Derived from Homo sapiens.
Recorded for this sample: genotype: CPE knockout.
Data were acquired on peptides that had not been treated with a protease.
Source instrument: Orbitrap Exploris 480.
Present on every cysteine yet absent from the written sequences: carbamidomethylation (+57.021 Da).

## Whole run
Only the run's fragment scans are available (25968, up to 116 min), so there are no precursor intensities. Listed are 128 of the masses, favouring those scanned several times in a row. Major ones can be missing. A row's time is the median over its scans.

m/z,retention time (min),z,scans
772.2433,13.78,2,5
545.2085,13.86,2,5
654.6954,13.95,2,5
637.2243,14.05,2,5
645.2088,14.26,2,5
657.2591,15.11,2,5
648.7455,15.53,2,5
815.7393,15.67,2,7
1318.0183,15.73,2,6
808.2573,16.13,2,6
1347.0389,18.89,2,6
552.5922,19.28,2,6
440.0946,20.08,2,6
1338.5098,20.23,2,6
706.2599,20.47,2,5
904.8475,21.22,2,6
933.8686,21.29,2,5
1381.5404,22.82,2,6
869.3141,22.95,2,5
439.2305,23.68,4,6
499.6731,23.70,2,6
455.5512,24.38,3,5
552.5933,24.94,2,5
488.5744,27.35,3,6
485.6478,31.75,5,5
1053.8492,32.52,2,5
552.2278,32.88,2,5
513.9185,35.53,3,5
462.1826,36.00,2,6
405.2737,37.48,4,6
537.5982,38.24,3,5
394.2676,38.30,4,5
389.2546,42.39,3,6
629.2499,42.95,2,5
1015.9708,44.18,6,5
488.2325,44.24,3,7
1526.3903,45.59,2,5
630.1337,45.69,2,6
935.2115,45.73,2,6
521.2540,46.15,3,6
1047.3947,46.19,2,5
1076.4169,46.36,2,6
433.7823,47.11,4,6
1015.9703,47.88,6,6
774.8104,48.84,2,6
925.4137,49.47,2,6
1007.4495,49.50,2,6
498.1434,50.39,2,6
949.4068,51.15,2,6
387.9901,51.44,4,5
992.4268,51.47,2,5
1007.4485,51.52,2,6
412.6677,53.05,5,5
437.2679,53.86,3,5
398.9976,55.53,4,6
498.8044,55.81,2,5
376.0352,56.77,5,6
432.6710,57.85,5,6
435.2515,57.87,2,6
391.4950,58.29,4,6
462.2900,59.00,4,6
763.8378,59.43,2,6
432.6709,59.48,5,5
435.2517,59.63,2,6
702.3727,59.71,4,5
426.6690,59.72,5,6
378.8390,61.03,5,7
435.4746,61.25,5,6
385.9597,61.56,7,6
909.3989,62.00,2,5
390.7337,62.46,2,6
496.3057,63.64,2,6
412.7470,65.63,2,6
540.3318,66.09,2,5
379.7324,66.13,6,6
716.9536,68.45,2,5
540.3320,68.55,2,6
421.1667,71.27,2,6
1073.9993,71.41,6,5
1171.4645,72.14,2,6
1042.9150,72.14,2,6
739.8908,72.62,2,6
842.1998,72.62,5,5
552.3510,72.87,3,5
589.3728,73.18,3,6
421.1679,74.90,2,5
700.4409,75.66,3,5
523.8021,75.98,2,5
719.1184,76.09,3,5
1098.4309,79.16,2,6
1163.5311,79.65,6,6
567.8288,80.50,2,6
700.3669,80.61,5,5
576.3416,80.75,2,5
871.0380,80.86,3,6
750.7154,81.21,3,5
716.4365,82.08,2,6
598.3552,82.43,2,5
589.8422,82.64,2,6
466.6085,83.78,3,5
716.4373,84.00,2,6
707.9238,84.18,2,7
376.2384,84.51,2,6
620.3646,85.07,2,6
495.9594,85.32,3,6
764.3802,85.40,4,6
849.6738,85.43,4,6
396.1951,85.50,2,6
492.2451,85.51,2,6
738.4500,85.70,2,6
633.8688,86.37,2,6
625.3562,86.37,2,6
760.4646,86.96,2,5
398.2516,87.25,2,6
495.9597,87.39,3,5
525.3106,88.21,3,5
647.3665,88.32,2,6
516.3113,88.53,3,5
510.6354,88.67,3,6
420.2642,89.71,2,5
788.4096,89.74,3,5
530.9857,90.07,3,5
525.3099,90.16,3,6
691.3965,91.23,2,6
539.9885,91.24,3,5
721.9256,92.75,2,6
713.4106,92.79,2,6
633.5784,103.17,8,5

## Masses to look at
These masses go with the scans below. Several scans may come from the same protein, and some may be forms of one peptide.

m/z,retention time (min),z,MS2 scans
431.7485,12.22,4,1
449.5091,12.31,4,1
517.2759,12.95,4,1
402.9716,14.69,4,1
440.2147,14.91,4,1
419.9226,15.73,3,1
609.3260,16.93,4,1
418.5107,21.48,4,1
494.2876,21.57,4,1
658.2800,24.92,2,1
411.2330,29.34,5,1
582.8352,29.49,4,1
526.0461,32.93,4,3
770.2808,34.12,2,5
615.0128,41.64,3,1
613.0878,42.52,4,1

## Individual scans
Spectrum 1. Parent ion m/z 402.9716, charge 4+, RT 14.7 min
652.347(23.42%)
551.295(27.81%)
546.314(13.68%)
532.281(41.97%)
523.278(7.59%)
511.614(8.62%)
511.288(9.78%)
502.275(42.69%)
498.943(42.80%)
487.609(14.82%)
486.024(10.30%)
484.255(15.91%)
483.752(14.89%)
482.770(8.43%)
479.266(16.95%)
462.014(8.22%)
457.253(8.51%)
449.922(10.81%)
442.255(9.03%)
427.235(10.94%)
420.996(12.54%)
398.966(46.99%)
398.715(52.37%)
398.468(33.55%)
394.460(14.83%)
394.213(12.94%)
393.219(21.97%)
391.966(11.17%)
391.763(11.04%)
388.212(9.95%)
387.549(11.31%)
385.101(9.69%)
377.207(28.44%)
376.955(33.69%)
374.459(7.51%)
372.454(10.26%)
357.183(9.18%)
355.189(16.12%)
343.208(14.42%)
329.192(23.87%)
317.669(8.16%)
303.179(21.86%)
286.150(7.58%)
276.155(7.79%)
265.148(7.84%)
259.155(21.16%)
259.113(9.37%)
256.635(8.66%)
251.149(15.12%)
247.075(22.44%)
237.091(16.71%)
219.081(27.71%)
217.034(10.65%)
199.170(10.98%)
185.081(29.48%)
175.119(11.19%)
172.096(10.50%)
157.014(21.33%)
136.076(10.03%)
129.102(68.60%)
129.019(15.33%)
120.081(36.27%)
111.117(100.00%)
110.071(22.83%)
Call: NFRKPGEKTFTQR
Conf.: 0.99
Other candidates: none
Source protein: Non-POU domain-containing octamer-binding protein (NONO, Q15233)
Marked peaks: F immonium = 120.081, y1 = 175.119, b4-NH3²⁺ = 265.148, y2-NH3 = 286.150, y2 = 303.179, y5-H2O²⁺ = 317.669, y9³⁺ = 355.189, y12⁴⁺ = 374.459, prec-H2O⁴⁺ = 398.468, prec-NH3⁴⁺ = 398.715, prec-NH3⁴⁺ M+1 = 398.966, y11³⁺ = 449.922, b8²⁺ = 479.266, y8²⁺ = 483.752, y8²⁺ M+1 = 484.255, y12³⁺ = 498.943, y9-H2O²⁺ = 523.278, y9²⁺ = 532.281, b4 = 546.314, y4 = 551.295, y5 = 652.347

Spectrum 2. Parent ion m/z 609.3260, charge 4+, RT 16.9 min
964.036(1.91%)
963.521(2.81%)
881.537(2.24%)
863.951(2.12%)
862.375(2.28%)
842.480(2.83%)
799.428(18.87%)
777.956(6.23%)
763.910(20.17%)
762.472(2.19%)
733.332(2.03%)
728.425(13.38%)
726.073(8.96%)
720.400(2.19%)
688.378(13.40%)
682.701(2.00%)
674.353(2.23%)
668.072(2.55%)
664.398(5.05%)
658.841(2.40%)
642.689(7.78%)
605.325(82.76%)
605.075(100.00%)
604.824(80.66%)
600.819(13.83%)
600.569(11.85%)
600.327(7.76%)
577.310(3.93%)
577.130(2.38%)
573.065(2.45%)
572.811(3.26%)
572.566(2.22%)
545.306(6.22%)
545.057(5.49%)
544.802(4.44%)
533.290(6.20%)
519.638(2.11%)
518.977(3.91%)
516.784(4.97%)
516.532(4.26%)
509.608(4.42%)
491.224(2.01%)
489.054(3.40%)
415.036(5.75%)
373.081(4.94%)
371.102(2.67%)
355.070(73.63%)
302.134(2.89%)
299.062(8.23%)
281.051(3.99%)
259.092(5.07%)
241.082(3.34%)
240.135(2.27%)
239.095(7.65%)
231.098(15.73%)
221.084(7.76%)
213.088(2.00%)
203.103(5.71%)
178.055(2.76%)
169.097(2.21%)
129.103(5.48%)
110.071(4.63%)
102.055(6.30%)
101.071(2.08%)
Call: EELHNQEVQKRKQLELRQE
Conf.: 0.99
Other candidates: none
Source protein: Non-POU domain-containing octamer-binding protein (NONO, Q15233)
Marked peaks: Q immonium = 101.071, a1 = 102.055, H immonium = 110.071, a2 = 231.098, b2-H2O = 241.082, b2 = 259.092, b4-H2O = 491.224, y16⁴⁺ = 516.532, y16⁴⁺ M+1 = 516.784, y12³⁺ = 518.977, y17⁴⁺ = 544.802, y17⁴⁺ M+1 = 545.057, y4 = 545.306, prec-H2O⁴⁺ = 604.824, prec-NH3⁴⁺ = 605.075, prec-NH3⁴⁺ M+1 = 605.325, y15³⁺ = 642.689, y10²⁺ = 664.398, y5 = 674.353, y16³⁺ = 688.378, b17³⁺ = 720.400, y17³⁺ = 726.073, y11²⁺ = 728.425, b6-H2O = 733.332, y12²⁺ = 777.956, y13²⁺ = 842.480, b7-H2O = 862.375, y15²⁺ = 963.521

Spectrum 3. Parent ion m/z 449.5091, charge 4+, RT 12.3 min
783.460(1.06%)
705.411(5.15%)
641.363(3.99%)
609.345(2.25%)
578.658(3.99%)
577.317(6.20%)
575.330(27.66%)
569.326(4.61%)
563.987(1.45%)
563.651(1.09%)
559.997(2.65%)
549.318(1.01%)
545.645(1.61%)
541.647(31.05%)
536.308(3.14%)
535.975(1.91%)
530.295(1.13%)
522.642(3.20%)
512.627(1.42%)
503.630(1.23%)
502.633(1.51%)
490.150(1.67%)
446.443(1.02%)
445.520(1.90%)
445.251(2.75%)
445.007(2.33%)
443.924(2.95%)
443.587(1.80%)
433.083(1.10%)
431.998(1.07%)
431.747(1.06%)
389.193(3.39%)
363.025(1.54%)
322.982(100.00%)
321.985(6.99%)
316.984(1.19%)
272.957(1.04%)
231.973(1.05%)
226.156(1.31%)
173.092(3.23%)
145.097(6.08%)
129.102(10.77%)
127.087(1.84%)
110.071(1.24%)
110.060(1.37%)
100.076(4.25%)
Call: ATGGVKKPHRYRPGTVA
Conf.: 0.99
Other candidates: none
Source protein: Histone H3.1 (H3C1, P68431) (or a close relative)
Marked peaks: H immonium = 110.071, a2 = 145.097, b2 = 173.092, y16⁴⁺ = 431.747, y16⁴⁺ M+1 = 431.998, prec-H2O⁴⁺ = 445.007, prec-NH3⁴⁺ = 445.251, y13³⁺ = 503.630, y14³⁺ = 522.642, b15³⁺ = 536.308, y15³⁺ = 541.647, b16³⁺ = 569.326, y16³⁺ = 575.330, y10²⁺ = 577.317, y11²⁺ = 641.363, y12²⁺ = 705.411, y14²⁺ = 783.460

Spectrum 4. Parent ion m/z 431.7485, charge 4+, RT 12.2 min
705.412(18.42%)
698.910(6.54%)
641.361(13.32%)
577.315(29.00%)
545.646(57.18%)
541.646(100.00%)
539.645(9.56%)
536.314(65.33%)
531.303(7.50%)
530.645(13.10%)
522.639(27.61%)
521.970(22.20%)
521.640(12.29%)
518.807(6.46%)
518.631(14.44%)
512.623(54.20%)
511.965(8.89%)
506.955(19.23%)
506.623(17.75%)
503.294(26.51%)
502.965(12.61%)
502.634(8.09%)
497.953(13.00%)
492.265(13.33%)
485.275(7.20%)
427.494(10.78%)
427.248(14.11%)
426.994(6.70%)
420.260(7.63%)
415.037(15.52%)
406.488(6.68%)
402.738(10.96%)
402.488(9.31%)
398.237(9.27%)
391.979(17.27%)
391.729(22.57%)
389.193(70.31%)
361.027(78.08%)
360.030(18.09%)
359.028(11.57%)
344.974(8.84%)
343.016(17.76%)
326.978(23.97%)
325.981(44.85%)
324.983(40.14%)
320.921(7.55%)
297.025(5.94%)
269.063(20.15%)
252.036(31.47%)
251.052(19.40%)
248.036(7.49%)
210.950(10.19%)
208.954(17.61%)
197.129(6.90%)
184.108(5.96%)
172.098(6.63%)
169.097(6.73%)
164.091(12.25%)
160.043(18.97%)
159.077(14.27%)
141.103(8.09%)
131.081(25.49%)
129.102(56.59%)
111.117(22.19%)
Relative to scan 3, the neutral mass is about 71.04 Da lighter. Recurring here: that scan's y10²⁺, y11²⁺, y12²⁺, y14³⁺ and y15³⁺. Moved by the same mass, divided by the ion's charge: scan 3's b15³⁺ to 512.623 (b14³⁺ here), b16³⁺ to 545.646 (b15³⁺ here).
Call: TGGVKKPHRYRPGTVA
Conf.: 0.90
Other candidates: none
Source protein: Histone H3.1 (H3C1, P68431) (or a close relative)
Marked peaks: a2 = 131.081, b2 = 159.077, y15⁴⁺ = 406.488, prec-H2O⁴⁺ = 427.248, prec-NH3⁴⁺ = 427.494, b14³⁺ = 512.623, y14³⁺ = 522.639, y15³⁺ = 541.646, b15³⁺ = 545.646, y10²⁺ = 577.315, y11²⁺ = 641.361, y12²⁺ = 705.412

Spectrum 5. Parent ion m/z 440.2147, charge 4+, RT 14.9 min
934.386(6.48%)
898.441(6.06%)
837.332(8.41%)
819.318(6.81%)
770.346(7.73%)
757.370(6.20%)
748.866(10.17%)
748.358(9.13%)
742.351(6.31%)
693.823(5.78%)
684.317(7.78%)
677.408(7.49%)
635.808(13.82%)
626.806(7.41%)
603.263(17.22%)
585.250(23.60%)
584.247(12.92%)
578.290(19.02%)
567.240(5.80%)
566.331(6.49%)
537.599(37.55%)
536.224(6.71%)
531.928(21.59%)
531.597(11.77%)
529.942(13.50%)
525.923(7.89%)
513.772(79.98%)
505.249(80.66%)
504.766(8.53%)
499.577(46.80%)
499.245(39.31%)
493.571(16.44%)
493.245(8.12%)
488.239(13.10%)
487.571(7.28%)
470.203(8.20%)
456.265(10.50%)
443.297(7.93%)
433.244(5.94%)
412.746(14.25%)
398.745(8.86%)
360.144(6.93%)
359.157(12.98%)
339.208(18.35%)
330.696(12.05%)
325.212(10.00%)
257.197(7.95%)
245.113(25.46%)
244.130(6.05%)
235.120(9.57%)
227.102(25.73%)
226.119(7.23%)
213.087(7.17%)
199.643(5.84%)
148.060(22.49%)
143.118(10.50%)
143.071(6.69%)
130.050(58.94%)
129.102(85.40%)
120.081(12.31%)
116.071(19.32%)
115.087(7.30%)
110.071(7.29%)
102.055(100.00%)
Call: KKSVPHFSDEDKDPE
Conf.: 0.99
Other candidates: none
Source protein: Neuroendocrine protein 7B2 (SCG5, P05408)
Marked peaks: E immonium = 102.055, H immonium = 110.071, F immonium = 120.081, b2²⁺ = 129.102, y1-H2O = 130.050, y1 = 148.060, int(DP) = 213.087, y2-H2O = 227.102, int(PH) = 235.120, int(DK) = 244.130, y2 = 245.113, b2 = 257.197, b6-NH3²⁺ = 330.696, b6²⁺ = 339.208, int(DKD) = 359.157, y3 = 360.144, b7²⁺ = 412.746, b4 = 443.297, b8²⁺ = 456.265, y4 = 488.239, b9-H2O²⁺ = 504.766, b13³⁺ = 505.249, b9²⁺ = 513.772, b14³⁺ = 537.599, b10²⁺ = 578.290, int(PHFSD) = 584.247, y5-H2O = 585.250, y5 = 603.263, b11-H2O²⁺ = 626.806, b11²⁺ = 635.808, b6 = 677.408, b13-H2O²⁺ = 748.358, b13-H2O²⁺ M+1 = 748.866, b13²⁺ = 757.370

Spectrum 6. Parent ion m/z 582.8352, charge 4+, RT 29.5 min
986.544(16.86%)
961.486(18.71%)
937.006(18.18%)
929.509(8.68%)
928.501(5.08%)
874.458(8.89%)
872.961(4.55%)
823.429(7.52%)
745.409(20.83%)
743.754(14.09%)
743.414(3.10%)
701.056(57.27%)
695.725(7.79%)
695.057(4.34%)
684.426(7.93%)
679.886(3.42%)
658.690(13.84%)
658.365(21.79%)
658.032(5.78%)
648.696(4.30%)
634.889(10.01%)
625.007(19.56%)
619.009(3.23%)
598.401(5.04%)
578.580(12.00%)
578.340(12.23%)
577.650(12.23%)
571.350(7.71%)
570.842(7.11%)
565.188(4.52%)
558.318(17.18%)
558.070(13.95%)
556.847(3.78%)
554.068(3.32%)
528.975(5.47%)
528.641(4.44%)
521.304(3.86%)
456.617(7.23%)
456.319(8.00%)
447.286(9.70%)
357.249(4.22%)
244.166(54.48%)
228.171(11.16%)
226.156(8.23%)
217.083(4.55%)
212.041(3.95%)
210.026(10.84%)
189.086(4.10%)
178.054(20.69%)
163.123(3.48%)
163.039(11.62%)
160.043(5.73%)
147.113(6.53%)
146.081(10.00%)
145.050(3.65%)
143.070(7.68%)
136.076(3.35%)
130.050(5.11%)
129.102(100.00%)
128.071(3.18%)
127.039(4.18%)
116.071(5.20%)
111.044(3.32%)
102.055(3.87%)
Call: VKKIETRDGKLVSESSDVLPK
Conf.: 0.99
Other candidates: none
Source protein: Keratin, type II cytoskeletal 8 (KRT8, P05787) (or a close relative)
Marked peaks: E immonium = 102.055, y1-H2O = 129.102, y1 = 147.113, int(SE-CO) = 189.086, int(SE) = 217.083, y2-H2O = 226.156, b2 = 228.171, y2 = 244.166, y3 = 357.249, y4 = 456.319, b12³⁺ = 456.617, b14³⁺ = 528.641, b14³⁺ M+1 = 528.975, y20⁴⁺ = 558.070, y20⁴⁺ M+1 = 558.318, y5 = 571.350, y16³⁺ = 577.650, b10²⁺ = 578.340, prec-NH3⁴⁺ = 578.580, b5 = 598.401, b17³⁺ = 625.007, b11²⁺ = 634.889, b18³⁺ = 658.032, y13²⁺ = 679.886, b12²⁺ = 684.426, b19³⁺ = 695.725, y19³⁺ = 701.056, y20³⁺ = 743.754, y7 = 745.409, y8 = 874.458, b17-NH3²⁺ = 928.501, b17²⁺ = 937.006, y9 = 961.486, b18²⁺ = 986.544

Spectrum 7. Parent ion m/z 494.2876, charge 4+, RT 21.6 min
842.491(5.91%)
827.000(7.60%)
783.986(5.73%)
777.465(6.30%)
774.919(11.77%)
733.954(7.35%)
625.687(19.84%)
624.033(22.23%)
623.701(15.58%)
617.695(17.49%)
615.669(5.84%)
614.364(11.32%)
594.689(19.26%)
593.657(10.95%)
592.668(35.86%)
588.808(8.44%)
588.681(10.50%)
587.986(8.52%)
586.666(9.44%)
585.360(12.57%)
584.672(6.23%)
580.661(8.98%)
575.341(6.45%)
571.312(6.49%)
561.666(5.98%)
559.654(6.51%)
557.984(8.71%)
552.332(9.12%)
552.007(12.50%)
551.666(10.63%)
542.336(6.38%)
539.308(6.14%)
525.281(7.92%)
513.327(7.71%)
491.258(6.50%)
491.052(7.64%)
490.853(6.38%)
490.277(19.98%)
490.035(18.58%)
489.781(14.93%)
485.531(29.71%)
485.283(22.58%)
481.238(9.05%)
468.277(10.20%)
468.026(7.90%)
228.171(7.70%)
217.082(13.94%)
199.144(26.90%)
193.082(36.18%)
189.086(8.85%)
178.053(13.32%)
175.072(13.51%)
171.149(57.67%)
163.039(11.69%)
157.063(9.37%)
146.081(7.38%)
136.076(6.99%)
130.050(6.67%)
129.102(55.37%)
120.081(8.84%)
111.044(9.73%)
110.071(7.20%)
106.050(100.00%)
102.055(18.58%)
Call: VVVKKIETRDGKLVSESS
Conf.: 0.90
Other candidates: none
Source protein: Keratin, type II cytoskeletal 8 (KRT8, P05787) (or a close relative)
Marked peaks: E immonium = 102.055, y1 = 106.050, a2 = 171.149, y2-H2O = 175.072, int(SE-CO) = 189.086, y2 = 193.082, b2 = 199.144, int(SE) = 217.082, int(VK) = 228.171, prec-H2O⁴⁺ = 489.781, prec-NH3⁴⁺ = 490.035, b15³⁺ = 551.666, y15³⁺ = 559.654, y16³⁺ = 592.668, b16³⁺ = 594.689, b17³⁺ = 623.701, b17³⁺ M+1 = 624.033, y17³⁺ = 625.687, b13²⁺ = 733.954, y14²⁺ = 774.919, b15²⁺ = 827.000

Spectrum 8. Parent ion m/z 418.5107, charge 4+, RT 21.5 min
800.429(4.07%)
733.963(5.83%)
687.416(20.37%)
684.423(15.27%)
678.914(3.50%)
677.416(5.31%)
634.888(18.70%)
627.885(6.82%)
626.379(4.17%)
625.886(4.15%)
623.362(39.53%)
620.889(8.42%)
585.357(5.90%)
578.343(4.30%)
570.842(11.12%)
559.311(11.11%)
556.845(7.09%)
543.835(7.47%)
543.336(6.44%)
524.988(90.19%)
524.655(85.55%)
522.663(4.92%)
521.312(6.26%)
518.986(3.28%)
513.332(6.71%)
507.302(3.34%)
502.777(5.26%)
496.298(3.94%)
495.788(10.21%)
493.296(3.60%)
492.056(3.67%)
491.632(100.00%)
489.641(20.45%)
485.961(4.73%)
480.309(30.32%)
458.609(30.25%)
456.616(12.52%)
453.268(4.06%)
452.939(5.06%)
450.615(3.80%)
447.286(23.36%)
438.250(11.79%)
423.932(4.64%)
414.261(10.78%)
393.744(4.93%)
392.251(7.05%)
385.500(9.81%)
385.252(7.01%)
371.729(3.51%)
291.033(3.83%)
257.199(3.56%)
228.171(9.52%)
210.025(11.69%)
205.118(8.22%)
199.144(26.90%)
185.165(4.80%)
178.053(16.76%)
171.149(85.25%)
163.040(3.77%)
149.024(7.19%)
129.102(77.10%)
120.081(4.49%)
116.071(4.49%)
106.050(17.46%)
Compared with scan 7, the neutral mass is about 303.11 Da lighter. Recurring here: scan 7's b2, b13²⁺ and y1. Moved by the same mass, divided by the ion's charge: scan 7's b17³⁺ to 522.663 (b14³⁺ here), y14²⁺ to 623.362 (y11²⁺ here), y15³⁺ to 458.609 (y12³⁺ here), y16³⁺ to 491.632 (y13³⁺ here), y17³⁺ to 524.655 (y14³⁺ here).
Call: VVVKKIETRDGKLVS
Conf.: 0.99
Other candidates: none
Source protein: Keratin, type II cytoskeletal 8 (KRT8, P05787) (or a close relative)
Marked peaks: y1 = 106.050, a2 = 171.149, b2 = 199.144, y2 = 205.118, int(VK) = 228.171, int(KK) = 257.199, y14⁴⁺ = 393.744, y8²⁺ = 438.250, y12³⁺ = 458.609, b13³⁺ = 489.641, y13³⁺ = 491.632, y9²⁺ = 502.777, b14³⁺ = 522.663, y14³⁺ = 524.655, y14³⁺ M+1 = 524.988, y10²⁺ = 559.311, y11²⁺ = 623.362, b12²⁺ = 677.416, y12²⁺ = 687.416, b13²⁺ = 733.963

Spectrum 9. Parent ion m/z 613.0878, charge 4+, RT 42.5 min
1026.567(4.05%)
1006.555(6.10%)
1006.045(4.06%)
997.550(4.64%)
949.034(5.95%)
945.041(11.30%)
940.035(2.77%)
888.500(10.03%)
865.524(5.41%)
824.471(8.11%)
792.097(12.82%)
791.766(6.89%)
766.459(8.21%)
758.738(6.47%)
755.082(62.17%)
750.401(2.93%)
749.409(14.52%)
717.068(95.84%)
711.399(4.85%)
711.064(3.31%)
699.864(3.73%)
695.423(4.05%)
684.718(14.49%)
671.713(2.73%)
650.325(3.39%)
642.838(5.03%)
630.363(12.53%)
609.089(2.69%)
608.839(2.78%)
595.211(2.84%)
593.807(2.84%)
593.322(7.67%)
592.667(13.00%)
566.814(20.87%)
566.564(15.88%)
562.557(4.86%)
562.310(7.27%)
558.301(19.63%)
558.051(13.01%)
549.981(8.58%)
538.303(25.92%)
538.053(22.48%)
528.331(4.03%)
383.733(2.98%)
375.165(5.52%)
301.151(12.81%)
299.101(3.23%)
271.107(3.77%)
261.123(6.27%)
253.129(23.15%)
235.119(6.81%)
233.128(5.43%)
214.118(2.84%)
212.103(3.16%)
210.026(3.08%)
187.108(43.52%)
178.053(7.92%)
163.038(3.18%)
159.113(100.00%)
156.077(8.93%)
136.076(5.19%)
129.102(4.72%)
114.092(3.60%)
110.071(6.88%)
Call: SVNPYLQGQRLDNVVAKKSVPH
Conf.: 0.99
Other candidates: none
Source protein: Neuroendocrine protein 7B2 (SCG5, P05408)
Marked peaks: H immonium = 110.071, Y immonium = 136.076, y1 = 156.077, a2 = 159.113, b2 = 187.108, int(NP) = 212.103, int(VN) = 214.118, int(PY-CO) = 233.128, y2-H2O = 235.119, y2 = 253.129, int(PY) = 261.123, b3 = 301.151, int(NPY) = 375.165, y7²⁺ = 383.733, y19⁴⁺ = 538.053, y19⁴⁺ M+1 = 538.303, y15³⁺ = 549.981, y20⁴⁺ = 566.564, y20⁴⁺ M+1 = 566.814, y16³⁺ = 592.667, y17³⁺ = 630.363, y18³⁺ = 684.718, y6 = 695.423, y19³⁺ = 717.068, y20³⁺ = 755.082, y7 = 766.459, y15²⁺ = 824.471, y8 = 865.524, y16²⁺ = 888.500, y17²⁺ = 945.041, b18-NH3²⁺ = 997.550, y18²⁺ = 1026.567

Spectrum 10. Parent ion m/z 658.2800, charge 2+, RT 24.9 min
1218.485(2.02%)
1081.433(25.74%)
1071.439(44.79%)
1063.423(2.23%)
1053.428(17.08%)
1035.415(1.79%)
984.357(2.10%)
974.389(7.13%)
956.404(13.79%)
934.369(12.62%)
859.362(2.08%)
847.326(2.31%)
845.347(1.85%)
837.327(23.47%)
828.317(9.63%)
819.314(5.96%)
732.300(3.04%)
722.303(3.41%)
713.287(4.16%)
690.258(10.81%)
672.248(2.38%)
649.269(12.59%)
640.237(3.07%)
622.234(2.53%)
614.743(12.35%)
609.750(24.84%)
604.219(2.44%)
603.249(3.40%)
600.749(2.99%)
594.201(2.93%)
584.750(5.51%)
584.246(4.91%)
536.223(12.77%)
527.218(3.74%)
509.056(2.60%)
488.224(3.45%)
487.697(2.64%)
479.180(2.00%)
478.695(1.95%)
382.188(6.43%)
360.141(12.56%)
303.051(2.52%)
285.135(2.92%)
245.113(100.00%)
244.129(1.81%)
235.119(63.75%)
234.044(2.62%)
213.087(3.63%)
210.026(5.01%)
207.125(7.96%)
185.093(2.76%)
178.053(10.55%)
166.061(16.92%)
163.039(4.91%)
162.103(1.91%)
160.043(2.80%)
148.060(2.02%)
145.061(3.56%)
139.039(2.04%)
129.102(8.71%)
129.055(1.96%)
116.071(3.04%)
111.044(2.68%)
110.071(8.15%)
Against scan 5, the neutral mass is about 442.28 Da lighter. The peaks in common include scan 5's y1, y2 and y3. Shifted by that mass, divided by the ion's charge: scan 5's b6 to 235.119 (b2 here), b13²⁺ to 536.223 (b9²⁺ here).
Call: PHFSDEDKDPE
Conf.: 0.99
Other candidates: none
Source protein: Neuroendocrine protein 7B2 (SCG5, P05408)
Marked peaks: H immonium = 110.071, y1 = 148.060, int(DP-CO) = 185.093, a2 = 207.125, int(DP) = 213.087, b2 = 235.119, int(DK) = 244.129, y2 = 245.113, int(HF) = 285.135, y3 = 360.141, b3 = 382.188, int(FSDE) = 479.180, b9-H2O²⁺ = 527.218, b9²⁺ = 536.223, b5 = 584.246, b10²⁺ = 584.750, y10-H2O²⁺ = 600.749, y10²⁺ = 609.750, prec-H2O²⁺ = 649.269, b6 = 713.287, y6 = 732.300, b7 = 828.317, y7 = 847.326, y8 = 934.369, b8 = 956.404, b9-H2O = 1053.428, y9-H2O = 1063.423, b9 = 1071.439, y9 = 1081.433, y10 = 1218.485

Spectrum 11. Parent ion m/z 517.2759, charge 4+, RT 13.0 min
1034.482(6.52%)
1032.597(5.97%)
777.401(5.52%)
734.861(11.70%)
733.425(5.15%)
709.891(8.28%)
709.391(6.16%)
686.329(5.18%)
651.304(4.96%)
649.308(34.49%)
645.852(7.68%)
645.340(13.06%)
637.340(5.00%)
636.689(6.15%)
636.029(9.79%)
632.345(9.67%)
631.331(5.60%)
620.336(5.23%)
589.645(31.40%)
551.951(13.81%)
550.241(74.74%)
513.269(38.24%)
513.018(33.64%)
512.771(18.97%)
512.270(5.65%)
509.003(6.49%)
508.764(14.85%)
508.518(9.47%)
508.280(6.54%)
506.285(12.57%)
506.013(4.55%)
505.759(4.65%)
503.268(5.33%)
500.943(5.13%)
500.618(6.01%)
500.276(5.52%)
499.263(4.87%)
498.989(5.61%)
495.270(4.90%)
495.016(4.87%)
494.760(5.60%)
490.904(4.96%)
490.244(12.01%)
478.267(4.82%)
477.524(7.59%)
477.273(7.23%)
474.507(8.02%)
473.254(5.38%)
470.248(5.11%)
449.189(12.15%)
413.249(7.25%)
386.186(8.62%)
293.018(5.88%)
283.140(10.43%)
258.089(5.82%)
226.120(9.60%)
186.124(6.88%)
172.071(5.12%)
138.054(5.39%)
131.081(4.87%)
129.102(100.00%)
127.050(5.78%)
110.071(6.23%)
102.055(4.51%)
Call: GNKIGKPHTVPCKVTGRCG
Conf.: 0.99
Other candidates: none
Source protein: Small ribosomal subunit protein uS5 (RPS2, P15880)
Marked peaks: H immonium = 110.071, b2 = 172.071, int(GK) = 186.124, int(PC) = 258.089, b3-NH3 = 283.140, int(PCK) = 386.186, b4 = 413.249, y4 = 449.189, b13³⁺ = 473.254, y17⁴⁺ = 474.507, y13³⁺ = 490.244, b14³⁺ = 506.285, b10-NH3²⁺ = 508.280, prec-H2O⁴⁺ = 512.771, prec-NH3⁴⁺ = 513.018, prec-NH3⁴⁺ M+1 = 513.269, y5 = 550.241, y15³⁺ = 551.951, y16³⁺ = 589.645, y17³⁺ = 632.345, b12²⁺ = 645.340, y6 = 649.308, y12²⁺ = 686.329, b13²⁺ = 709.391, b13²⁺ M+1 = 709.891, y13²⁺ = 734.861, y7 = 777.401, b10 = 1032.597, y9 = 1034.482

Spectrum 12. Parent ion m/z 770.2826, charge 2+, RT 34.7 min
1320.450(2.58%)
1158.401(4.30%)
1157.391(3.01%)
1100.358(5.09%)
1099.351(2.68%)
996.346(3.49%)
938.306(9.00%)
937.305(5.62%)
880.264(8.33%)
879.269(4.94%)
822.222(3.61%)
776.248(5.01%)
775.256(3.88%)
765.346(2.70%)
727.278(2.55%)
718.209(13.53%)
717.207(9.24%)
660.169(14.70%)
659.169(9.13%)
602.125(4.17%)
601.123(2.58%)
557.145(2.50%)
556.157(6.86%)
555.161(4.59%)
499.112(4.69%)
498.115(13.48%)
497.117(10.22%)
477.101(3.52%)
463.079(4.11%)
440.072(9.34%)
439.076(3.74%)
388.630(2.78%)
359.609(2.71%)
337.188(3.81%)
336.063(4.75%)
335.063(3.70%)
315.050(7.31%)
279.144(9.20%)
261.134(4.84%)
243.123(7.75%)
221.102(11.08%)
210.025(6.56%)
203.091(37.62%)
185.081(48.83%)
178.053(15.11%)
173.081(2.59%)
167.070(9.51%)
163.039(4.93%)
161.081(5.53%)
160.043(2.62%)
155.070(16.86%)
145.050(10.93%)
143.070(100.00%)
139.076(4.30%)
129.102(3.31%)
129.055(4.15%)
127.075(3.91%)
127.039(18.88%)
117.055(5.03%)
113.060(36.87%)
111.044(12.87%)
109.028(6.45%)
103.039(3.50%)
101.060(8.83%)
Call: no confident match

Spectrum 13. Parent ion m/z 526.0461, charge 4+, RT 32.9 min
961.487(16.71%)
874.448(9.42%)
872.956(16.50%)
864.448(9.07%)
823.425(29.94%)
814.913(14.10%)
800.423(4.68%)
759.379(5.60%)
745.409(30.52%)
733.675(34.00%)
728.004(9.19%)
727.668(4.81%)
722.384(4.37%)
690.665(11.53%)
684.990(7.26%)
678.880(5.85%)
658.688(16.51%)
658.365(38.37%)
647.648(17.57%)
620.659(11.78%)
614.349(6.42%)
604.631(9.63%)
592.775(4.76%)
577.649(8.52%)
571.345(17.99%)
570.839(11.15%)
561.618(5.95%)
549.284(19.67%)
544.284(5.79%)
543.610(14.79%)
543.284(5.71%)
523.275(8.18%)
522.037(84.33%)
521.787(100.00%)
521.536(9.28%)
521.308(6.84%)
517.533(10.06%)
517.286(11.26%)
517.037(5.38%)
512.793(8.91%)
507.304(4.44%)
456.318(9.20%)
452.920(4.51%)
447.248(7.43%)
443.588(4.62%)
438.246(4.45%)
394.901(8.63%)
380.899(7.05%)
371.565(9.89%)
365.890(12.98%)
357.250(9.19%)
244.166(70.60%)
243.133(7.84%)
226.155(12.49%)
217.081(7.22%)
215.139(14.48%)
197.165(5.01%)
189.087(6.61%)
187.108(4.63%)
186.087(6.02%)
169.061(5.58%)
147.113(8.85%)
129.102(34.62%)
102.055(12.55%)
Compared with scan 6, the neutral mass is about 227.16 Da lighter. The peaks in common include that scan's y2, y3, y4, y5, y7, y8, y9 and y16³⁺. Shifted by that mass, divided by the ion's charge: that scan's b11²⁺ to 521.308 (b9²⁺ here), b12²⁺ to 570.839 (b10²⁺ here), b12³⁺ to 380.899 (b10³⁺ here), b14³⁺ to 452.920 (b12³⁺ here), b17²⁺ to 823.425 (b15²⁺ here).
Call: KIETRDGKLVSESSDVLPK
Conf.: 0.99
Other candidates: none
Source protein: Keratin, type II cytoskeletal 8 (KRT8, P05787) (or a close relative)
Marked peaks: E immonium = 102.055, y1-H2O = 129.102, y1 = 147.113, int(VS) = 187.108, int(SE-CO) = 189.087, int(IE-CO) = 215.139, int(SE) = 217.081, y2-H2O = 226.155, int(IE) = 243.133, y2 = 244.166, y3 = 357.250, b10³⁺ = 380.899, b12³⁺ = 452.920, y4 = 456.318, b9-NH3²⁺ = 512.793, b9²⁺ = 521.308, prec-H2O⁴⁺ = 521.536, prec-NH3⁴⁺ = 521.787, prec-NH3⁴⁺ M+1 = 522.037, b15³⁺ = 549.284, b10²⁺ = 570.839, y5 = 571.345, y16³⁺ = 577.649, b11²⁺ = 614.349, y17³⁺ = 620.659, y6 = 658.365, b12²⁺ = 678.880, b13²⁺ = 722.384, y7 = 745.409, b7 = 800.423, b15-NH3²⁺ = 814.913, b15²⁺ = 823.425, b16-NH3²⁺ = 864.448, b16²⁺ = 872.956, y8 = 874.448, y9 = 961.487

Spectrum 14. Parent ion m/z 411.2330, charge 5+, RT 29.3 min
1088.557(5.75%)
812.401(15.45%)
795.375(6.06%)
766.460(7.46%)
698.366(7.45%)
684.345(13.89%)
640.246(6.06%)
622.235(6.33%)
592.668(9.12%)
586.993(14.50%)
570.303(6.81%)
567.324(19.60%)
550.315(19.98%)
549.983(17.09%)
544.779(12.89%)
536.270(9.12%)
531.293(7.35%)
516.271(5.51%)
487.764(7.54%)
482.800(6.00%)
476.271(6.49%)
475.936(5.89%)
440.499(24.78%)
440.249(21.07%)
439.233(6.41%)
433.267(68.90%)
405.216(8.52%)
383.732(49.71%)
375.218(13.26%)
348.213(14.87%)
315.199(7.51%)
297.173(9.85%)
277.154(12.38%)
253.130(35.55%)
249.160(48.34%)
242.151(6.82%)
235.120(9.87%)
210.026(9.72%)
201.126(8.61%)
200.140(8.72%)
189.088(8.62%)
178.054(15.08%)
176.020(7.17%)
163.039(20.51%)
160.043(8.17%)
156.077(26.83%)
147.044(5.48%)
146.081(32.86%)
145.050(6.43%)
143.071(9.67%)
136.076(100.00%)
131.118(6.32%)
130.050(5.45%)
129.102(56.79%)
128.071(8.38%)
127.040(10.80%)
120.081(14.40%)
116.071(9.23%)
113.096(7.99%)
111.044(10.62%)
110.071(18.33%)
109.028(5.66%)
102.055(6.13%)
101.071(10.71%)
Relative to scan 9, this peptide measures about 397.19 Da lighter. Shared peaks include scan 9's y1, y2, y7, y7²⁺, y15³⁺ and y16³⁺.
Call: YLQGQRLDNVVAKKSVPH
Conf.: 0.99
Other candidates: none
Source protein: Neuroendocrine protein 7B2 (SCG5, P05408)
Marked peaks: Q immonium = 101.071, H immonium = 110.071, Y immonium = 136.076, y1 = 156.077, int(AK) = 200.140, y2-H2O = 235.120, int(LQ) = 242.151, a2 = 249.160, y2 = 253.130, b2 = 277.154, y6²⁺ = 348.213, y7-NH3²⁺ = 375.218, y7²⁺ = 383.732, b3 = 405.216, y8²⁺ = 433.267, y4 = 439.233, y9²⁺ = 482.800, b8²⁺ = 487.764, b9-NH3²⁺ = 536.270, b9²⁺ = 544.779, y15³⁺ = 549.983, y15³⁺ M+1 = 550.315, y5 = 567.324, y16³⁺ = 592.668, y7 = 766.460, b9 = 1088.557

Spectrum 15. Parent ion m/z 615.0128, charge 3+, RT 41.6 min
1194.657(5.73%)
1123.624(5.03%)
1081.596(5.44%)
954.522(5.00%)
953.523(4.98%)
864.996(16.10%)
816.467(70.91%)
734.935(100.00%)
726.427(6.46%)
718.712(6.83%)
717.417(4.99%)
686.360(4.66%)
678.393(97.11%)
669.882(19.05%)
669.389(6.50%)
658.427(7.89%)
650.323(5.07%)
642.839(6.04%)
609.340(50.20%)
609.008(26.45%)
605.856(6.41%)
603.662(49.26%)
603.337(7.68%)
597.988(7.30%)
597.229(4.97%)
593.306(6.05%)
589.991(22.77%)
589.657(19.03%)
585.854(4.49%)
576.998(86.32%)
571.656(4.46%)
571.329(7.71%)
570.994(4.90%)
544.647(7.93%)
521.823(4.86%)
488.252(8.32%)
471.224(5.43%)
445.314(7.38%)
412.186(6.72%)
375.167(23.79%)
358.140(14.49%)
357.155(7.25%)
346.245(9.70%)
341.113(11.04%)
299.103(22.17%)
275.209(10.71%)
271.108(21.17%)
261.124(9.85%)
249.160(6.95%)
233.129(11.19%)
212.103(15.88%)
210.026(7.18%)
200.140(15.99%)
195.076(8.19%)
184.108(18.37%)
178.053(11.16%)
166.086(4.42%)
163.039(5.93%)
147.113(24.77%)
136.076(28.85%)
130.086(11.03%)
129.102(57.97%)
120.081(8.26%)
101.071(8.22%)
Call: NPYLQGQRLDNVVAKK
Conf.: 0.99
Other candidates: none
Source protein: Neuroendocrine protein 7B2 (SCG5, P05408)
Marked peaks: Q immonium = 101.071, y1-H2O = 129.102, y1-NH3 = 130.086, Y immonium = 136.076, y1 = 147.113, a2 = 184.108, b2-NH3 = 195.076, int(AK) = 200.140, b2 = 212.103, int(PY-CO) = 233.129, int(PY) = 261.124, y2 = 275.209, y3 = 346.245, b3-H2O = 357.155, b3-NH3 = 358.140, b3 = 375.167, y4 = 445.314, b4-NH3 = 471.224, b4 = 488.252, y9²⁺ = 521.823, y14³⁺ = 544.647, y15³⁺ = 576.998, y10²⁺ = 585.854, b10²⁺ = 593.306, y11-NH3²⁺ = 605.856, prec-H2O³⁺ = 609.008, prec-NH3³⁺ = 609.340, b11²⁺ = 650.323, y6 = 658.427, y12-H2O²⁺ = 669.389, y12-NH3²⁺ = 669.882, y12²⁺ = 678.393, y13-NH3²⁺ = 726.427, y13²⁺ = 734.935, y14²⁺ = 816.467, y15²⁺ = 864.996

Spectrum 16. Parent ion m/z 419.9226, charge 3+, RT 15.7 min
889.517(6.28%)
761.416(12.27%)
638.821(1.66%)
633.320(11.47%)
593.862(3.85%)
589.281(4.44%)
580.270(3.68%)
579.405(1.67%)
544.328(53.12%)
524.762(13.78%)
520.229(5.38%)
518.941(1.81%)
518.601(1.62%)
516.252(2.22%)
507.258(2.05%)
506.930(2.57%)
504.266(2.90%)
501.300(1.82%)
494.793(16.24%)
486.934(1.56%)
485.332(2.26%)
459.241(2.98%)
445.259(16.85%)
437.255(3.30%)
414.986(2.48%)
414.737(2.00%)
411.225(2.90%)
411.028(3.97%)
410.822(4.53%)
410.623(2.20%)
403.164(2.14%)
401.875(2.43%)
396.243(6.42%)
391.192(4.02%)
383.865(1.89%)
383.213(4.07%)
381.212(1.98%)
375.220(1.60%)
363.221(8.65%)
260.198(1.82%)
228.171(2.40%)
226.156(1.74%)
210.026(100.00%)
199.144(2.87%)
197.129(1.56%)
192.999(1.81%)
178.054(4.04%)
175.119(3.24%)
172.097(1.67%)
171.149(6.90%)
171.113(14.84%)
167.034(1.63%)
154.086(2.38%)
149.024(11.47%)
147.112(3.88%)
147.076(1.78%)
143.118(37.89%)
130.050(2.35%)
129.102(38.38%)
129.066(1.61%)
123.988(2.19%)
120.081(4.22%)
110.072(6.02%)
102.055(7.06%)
Call: AVVVKKIETRD
Conf.: 0.99
Other candidates: none
Source protein: Keratin, type II cytoskeletal 8 (KRT8, P05787) (or a close relative)
Marked peaks: E immonium = 102.055, a2 = 143.118, b2 = 171.113, y9³⁺ = 363.221, y6²⁺ = 381.212, y3 = 391.192, y10³⁺ = 396.243, y7²⁺ = 445.259, y8²⁺ = 494.793, y9²⁺ = 544.328, y10²⁺ = 593.862, y5 = 633.320, y6 = 761.416, y7 = 889.517

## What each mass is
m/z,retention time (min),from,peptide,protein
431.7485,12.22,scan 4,TGGVKKPHRYRPGTVA,H3C1 (or a close relative)
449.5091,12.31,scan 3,ATGGVKKPHRYRPGTVA,H3C1 (or a close relative)
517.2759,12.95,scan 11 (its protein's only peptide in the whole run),GNKIGKPHTVPCKVTGRCG,RPS2 (rests on one peptide)
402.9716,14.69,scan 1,NFRKPGEKTFTQR,NONO
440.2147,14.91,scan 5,KKSVPHFSDEDKDPE,SCG5
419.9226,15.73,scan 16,AVVVKKIETRD,KRT8 (or a close relative)
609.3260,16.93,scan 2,EELHNQEVQKRKQLELRQE,NONO
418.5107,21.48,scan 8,VVVKKIETRDGKLVS,KRT8 (or a close relative)
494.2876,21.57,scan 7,VVVKKIETRDGKLVSESS,KRT8 (or a close relative)
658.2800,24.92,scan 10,PHFSDEDKDPE,SCG5
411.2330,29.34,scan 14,YLQGQRLDNVVAKKSVPH,SCG5
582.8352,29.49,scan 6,VKKIETRDGKLVSESSDVLPK,KRT8 (or a close relative)
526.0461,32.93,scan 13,KIETRDGKLVSESSDVLPK,KRT8 (or a close relative)
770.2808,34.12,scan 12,unlabelled,-
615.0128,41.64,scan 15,NPYLQGQRLDNVVAKK,SCG5
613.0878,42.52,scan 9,SVNPYLQGQRLDNVVAKKSVPH,SCG5

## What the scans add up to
- Scans 1 and 2: 2 peptides of Non-POU domain-containing octamer-binding protein (NONO, Q15233). These scans cover residues 61-73 and 327-345 of its 471 residues.
- Scans 3 and 4: 2 peptides of Histone H3.1 (H3C1, P68431). These scans cover residues 32-48 of its 136 residues. Each could also come from a close relative.
- Scans 5, 9, 10, 14 and 15: 5 peptides of Neuroendocrine protein 7B2 (SCG5, P05408). These scans cover residues 182-212 of its 212 residues.
- Scans 6, 7, 8, 13 and 16: 5 peptides of Keratin, type II cytoskeletal 8 (KRT8, P05787). These scans cover residues 460-483 of its 483 residues.